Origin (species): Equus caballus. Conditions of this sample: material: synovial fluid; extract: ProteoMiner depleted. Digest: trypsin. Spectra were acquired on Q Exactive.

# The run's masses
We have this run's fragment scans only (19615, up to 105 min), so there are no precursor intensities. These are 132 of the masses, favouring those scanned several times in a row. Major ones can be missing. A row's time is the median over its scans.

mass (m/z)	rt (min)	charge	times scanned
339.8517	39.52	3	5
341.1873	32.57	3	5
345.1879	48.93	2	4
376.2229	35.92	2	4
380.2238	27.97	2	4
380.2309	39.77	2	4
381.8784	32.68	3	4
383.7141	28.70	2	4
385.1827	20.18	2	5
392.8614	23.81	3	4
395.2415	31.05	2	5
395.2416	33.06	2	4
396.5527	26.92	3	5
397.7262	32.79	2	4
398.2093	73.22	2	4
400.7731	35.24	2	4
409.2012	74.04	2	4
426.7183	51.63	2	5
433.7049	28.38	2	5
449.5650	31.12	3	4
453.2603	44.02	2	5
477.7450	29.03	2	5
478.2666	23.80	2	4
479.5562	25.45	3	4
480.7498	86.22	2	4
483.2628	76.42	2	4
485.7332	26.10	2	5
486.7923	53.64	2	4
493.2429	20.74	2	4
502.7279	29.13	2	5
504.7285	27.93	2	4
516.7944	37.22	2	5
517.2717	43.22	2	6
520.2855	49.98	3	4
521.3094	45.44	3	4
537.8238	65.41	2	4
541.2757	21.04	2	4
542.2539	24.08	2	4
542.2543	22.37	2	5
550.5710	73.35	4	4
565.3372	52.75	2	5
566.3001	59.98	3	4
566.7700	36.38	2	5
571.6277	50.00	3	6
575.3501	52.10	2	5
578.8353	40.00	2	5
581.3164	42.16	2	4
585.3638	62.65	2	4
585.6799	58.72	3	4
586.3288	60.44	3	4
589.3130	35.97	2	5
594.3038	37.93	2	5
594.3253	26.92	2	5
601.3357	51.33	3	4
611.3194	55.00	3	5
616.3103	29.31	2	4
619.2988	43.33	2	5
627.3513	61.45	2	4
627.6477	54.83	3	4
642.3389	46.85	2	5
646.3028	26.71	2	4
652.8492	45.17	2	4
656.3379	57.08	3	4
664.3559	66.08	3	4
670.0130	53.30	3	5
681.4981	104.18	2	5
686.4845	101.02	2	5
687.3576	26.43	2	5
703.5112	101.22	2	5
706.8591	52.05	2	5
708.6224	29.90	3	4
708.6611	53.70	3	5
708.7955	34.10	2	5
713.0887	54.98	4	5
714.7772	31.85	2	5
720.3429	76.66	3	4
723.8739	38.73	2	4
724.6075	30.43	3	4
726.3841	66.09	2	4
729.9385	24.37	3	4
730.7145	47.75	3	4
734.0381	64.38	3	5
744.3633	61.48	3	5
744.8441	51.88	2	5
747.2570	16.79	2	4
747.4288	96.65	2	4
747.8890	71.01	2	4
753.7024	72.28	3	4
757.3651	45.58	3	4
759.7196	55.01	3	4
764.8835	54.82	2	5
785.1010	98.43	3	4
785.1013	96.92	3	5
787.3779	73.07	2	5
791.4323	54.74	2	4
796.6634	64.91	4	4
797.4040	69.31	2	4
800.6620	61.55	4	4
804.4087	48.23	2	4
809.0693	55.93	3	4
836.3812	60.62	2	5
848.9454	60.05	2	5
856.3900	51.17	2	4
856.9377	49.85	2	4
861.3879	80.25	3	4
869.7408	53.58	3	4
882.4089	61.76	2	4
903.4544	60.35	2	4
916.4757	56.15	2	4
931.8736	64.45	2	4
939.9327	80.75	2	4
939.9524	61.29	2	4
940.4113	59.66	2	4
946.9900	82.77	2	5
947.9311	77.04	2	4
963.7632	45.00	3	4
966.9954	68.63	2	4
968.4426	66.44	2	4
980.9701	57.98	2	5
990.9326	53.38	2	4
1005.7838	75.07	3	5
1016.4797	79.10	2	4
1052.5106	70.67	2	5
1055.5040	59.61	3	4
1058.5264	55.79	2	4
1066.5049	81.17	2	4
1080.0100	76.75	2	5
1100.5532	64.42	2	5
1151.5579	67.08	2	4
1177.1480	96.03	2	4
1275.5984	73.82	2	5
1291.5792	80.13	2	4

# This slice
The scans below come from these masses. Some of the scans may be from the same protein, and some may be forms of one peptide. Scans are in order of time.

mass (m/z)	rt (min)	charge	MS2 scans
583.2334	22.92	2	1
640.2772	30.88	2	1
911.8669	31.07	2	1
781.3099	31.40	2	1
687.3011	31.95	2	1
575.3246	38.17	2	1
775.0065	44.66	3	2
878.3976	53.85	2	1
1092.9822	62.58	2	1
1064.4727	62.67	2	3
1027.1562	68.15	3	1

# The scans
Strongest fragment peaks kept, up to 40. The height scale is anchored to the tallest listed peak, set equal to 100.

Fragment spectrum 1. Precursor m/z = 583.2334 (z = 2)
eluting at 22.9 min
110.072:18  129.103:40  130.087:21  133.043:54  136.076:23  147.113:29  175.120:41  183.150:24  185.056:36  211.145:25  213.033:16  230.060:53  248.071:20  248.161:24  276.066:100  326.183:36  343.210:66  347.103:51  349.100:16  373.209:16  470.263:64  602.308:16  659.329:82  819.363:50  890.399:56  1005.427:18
Annotated peaks:
133.043	a1
175.120	y1
248.071	a2
276.066	b2
326.183	y3-NH3
343.210	y3
347.103	b3
349.100	int C(+57.02)GM
602.308	y5
659.329	y6
819.363	y7
890.399	y8
1005.427	y9
Possible peptides:
#1 C(+57.02)DAC(+57.02)GMQPAR 99%
Source protein: Cartilage oligomeric matrix protein (COMP, F6U3D3)

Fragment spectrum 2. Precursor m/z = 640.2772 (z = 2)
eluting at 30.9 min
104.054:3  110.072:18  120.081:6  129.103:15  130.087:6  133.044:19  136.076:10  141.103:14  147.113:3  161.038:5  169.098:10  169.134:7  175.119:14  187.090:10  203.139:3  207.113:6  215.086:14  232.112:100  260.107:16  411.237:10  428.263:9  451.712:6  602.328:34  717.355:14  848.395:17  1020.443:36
Annotated peaks:
104.054	Imm-M
133.044	a1
175.119	y1
232.112	a2
260.107	b2
411.237	y4-NH3
428.263	y4
602.328	y6
717.355	y7
848.395	y8
1020.443	y10
Possible peptides:
#1 C(+57.02)VGDMDSSPGVR 99%
Source protein: Aggrecan core protein (ACAN, F7C3C6)

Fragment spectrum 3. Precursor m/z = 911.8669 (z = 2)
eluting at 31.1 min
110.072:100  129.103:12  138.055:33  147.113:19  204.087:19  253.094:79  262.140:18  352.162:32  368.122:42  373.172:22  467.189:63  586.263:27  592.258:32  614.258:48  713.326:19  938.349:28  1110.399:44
Annotated peaks:
110.072	Imm-H
129.103	y1-H2O
147.113	y1
253.094	int DH
262.140	y2
352.162	b3
368.122	int DHD
373.172	y3-NH3
467.189	b4
586.263	a5
592.258	y5
614.258	b5
713.326	b6
938.349	y8
1110.399	y10
Possible peptides:
#1 VDHDFVGDAC(+57.02)DSDQDK 99%
Source protein: Cartilage oligomeric matrix protein (COMP, F6U3D3)

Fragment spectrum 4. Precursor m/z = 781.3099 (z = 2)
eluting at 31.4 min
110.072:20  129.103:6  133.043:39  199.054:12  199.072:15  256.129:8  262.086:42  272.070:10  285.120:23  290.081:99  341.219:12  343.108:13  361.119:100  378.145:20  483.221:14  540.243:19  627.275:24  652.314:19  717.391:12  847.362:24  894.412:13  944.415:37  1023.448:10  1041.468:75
Annotated peaks:
110.072	Imm-H
133.043	a1
256.129	int GPT
262.086	a2
272.070	b2-H2O
285.120	y2
290.081	b2
343.108	b3-H2O
361.119	b3
483.221	y4
540.243	y5
627.275	y6
847.362	y8
944.415	y9
1023.448	y10-H2O
1041.468	y10
Possible peptides:
#1 C(+57.02)EAC(+57.02)PPGYSGPTHE 99%
Source protein: Cartilage oligomeric matrix protein (COMP, F6U3D3)

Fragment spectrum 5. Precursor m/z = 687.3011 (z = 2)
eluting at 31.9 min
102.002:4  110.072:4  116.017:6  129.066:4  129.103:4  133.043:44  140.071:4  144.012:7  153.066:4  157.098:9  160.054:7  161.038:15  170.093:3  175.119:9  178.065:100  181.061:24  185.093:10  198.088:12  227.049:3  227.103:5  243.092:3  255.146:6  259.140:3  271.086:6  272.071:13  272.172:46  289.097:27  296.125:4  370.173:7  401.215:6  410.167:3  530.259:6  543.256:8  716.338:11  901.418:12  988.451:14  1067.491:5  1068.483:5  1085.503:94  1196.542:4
Annotated peaks:
133.043	a1
157.098	int PS-CO
175.119	y1
185.093	int PS
227.103	int EP
255.146	y2-NH3
271.086	b2-H2O
272.071	b2-NH3
272.172	y2
289.097	b2
370.173	int QPSG
401.215	y3
530.259	y4
543.256	y9 2+
716.338	y5
901.418	y7
988.451	y8
1067.491	y9-H2O
1068.483	y9-NH3
1085.503	y9
1196.542	y10-NH3
Possible peptides:
#1 C(+57.02)QPSGQWEEPR 99%
Source protein: Aggrecan core protein (ACAN, F7C3C6)

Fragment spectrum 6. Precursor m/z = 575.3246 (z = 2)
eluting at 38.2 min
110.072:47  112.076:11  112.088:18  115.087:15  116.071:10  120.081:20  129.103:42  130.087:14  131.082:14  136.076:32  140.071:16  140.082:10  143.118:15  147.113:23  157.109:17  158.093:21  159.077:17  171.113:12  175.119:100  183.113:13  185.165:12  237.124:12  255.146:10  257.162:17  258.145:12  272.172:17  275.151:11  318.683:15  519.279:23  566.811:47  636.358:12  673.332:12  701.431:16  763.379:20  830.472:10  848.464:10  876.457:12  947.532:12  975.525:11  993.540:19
Annotated peaks:
112.088	Imm-R-NH3
136.076	Imm-Y
157.109	y1-H2O
158.093	y1-NH3
175.119	y1
257.162	y2-NH3
566.811	parent-NH3 2+
701.431	y6
763.379	b6
830.472	y7
848.464	a7
876.457	b7
947.532	a8
975.525	b8
993.540	y8
Possible peptides:
#1 RYEINSLVR 99%
Source protein: Aggrecan core protein (ACAN, F7C3C6)

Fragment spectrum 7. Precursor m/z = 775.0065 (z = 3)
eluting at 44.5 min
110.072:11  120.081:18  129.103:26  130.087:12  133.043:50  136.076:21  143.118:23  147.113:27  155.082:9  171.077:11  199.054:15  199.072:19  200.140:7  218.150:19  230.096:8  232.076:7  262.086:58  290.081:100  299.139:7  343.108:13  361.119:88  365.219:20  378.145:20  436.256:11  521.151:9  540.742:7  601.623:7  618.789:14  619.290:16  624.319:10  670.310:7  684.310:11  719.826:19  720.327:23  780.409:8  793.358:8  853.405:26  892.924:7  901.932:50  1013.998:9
Annotated peaks:
110.072	Imm-H
120.081	Imm-F
129.103	y1-H2O
130.087	y1-NH3
133.043	a1
136.076	Imm-Y
147.113	y1
155.082	int PG
200.140	y2-H2O
218.150	y2
232.076	int AC(+57.02)
262.086	a2
290.081	b2
343.108	b3-H2O
361.119	b3
365.219	y3
436.256	y4
521.151	b4
624.319	y6
780.409	y8
853.405	y17 2+
892.924	y18-H2O 2+
901.932	y18 2+
Possible peptides:
#1 C(+57.02)EAC(+57.02)PPGYSGPTHEGVGMAFAK 90%
Source protein: Cartilage oligomeric matrix protein (COMP, F6U3D3)

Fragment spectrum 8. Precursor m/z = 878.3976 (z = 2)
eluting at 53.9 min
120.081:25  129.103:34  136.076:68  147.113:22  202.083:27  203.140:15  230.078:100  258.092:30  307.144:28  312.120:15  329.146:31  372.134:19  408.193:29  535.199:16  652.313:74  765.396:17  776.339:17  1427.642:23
Annotated peaks:
120.081	Imm-F
129.103	y1-H2O
136.076	Imm-Y
147.113	y1
202.083	a2
230.078	b2
258.092	int PC(+57.02)
307.144	y2
312.120	b3-NH3
329.146	b3
372.134	int PC(+57.02)N
408.193	y3
535.199	int PC(+57.02)NY
652.313	y5
765.396	y6
776.339	int PC(+57.02)NYQL
1427.642	y11
Possible peptides:
#1 NDVPC(+57.02)NYQLPFTC(+57.02)K 99%
Source protein: Aggrecan core protein (ACAN, F7C3C6)

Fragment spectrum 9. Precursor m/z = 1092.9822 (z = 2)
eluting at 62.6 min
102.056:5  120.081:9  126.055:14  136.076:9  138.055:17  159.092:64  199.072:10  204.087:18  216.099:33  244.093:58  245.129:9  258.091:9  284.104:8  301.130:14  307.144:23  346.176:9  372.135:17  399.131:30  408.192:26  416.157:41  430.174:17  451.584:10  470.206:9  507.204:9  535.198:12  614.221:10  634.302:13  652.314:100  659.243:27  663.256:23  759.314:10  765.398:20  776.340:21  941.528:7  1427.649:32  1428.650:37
Against scan 8, this peptide measures about 429.17 Da heavier. The peaks in common include that scan's y2, y3, y5, y6 and y11. Shifted by that mass: that scan's b2 to 659.243 (b5 here).
Annotated peaks:
102.056	Imm-E
120.081	Imm-F
136.076	Imm-Y
159.092	Imm-W
216.099	a2
244.093	b2
245.129	int PF
258.091	int PC(+57.02)
301.130	int WN
307.144	y2
346.176	int PFT
372.135	int PC(+57.02)N
408.192	y3
416.157	int WND
430.174	b3
535.198	int PC(+57.02)NY
634.302	y5-H2O
652.314	y5
659.243	b5
663.256	int PC(+57.02)NYQ
765.398	y6
776.340	int PC(+57.02)NYQL
1427.649	y11
1428.650	y11 isotope
Possible peptides:
#1 (+57.02)-GEWNDVPC(+57.02)NYQLPFTC(+57.02)K 65%
#2 GE(+57.02)WNDVPC(+57.02)NYQLPFTC(+57.02)K 10%
Source protein: Aggrecan core protein (ACAN, F7C3C6), if the peptide is right

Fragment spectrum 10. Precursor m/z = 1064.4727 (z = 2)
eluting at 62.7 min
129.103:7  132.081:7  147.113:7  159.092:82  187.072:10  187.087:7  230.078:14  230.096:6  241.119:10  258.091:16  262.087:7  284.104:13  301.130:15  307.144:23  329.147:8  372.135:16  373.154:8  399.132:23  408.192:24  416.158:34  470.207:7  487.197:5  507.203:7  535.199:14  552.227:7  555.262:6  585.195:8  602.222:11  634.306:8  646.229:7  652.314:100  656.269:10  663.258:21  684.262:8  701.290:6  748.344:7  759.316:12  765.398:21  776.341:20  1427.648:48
Relative to scan 8, this peptide measures about 372.15 Da heavier. Shared peaks include that scan's y1, y2, y3, y5, y6 and y11. Shifted by that mass: that scan's b2 to 602.222 (b5 here), b3 to 701.290 (b6 here).
Annotated peaks:
129.103	y1-H2O
147.113	y1
159.092	Imm-W
187.072	b2
230.078	int ND
230.096	int PC(+57.02)-CO
258.091	int PC(+57.02)
262.087	int TC(+57.02)
301.130	int WN
307.144	y2
329.147	int NDV
372.135	int PC(+57.02)N
373.154	b3
408.192	y3
416.158	int WND
487.197	b4
535.199	int PC(+57.02)NY
555.262	y4
585.195	b5-NH3
602.222	b5
634.306	y5-H2O
652.314	y5
663.258	int PC(+57.02)NYQ
684.262	b6-NH3
701.290	b6
765.398	y6
776.341	int PC(+57.02)NYQL
1427.648	y11
Possible peptides:
#1 GEWNDVPC(+57.02)NYQLPFTC(+57.02)K 99%
Source protein: Aggrecan core protein (ACAN, F7C3C6)

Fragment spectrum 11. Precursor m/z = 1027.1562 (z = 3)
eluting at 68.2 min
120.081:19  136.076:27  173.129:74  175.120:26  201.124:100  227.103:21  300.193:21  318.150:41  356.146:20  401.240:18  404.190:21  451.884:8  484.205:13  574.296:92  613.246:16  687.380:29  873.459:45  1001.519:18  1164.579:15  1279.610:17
Annotated peaks:
120.081	Imm-F
136.076	Imm-Y
173.129	a2
175.120	y1
201.124	b2
227.103	int PE
300.193	b3
356.146	int PEE
401.240	b4
404.190	y3
484.205	int PEEQ
574.296	y5
613.246	int PEEQE
687.380	y6
873.459	y7
1001.519	y8
1164.579	y9
1279.610	y10
Possible peptides:
#1 SIVTPEEQEFVNNNAQDYQWIGLNDR 90%
Source protein: Aggrecan core protein (ACAN, F7C3C6)

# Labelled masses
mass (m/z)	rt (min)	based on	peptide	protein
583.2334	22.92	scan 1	C(+57.02)DAC(+57.02)GMQPAR	COMP
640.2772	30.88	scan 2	C(+57.02)VGDMDSSPGVR	ACAN
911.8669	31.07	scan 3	VDHDFVGDAC(+57.02)DSDQDK	COMP
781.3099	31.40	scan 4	C(+57.02)EAC(+57.02)PPGYSGPTHE	COMP
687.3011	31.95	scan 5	C(+57.02)QPSGQWEEPR	ACAN
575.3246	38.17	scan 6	RYEINSLVR	ACAN
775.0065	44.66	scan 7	C(+57.02)EAC(+57.02)PPGYSGPTHEGVGMAFAK	COMP
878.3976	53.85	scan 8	NDVPC(+57.02)NYQLPFTC(+57.02)K	ACAN
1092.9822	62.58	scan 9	(+57.02)-GEWNDVPC(+57.02)NYQLPFTC(+57.02)K (uncertain)	ACAN, if the peptide is right
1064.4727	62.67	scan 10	GEWNDVPC(+57.02)NYQLPFTC(+57.02)K	ACAN
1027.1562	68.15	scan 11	SIVTPEEQEFVNNNAQDYQWIGLNDR	ACAN

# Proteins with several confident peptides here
- Scans 1, 3, 4 and 7: 4 peptides of Cartilage oligomeric matrix protein (COMP, F6U3D3). These scans cover residues 74-83, 155-176 and 425-440 of its 761 residues.
- Scans 2, 5, 6, 8, 10 and 11: 6 peptides of Aggrecan core protein (ACAN, F7C3C6). These scans cover residues 551-562, 2492-2517, 2560-2576, 2600-2608 and 2625-2635 of its 2665 residues. Scan 9 may belong here too.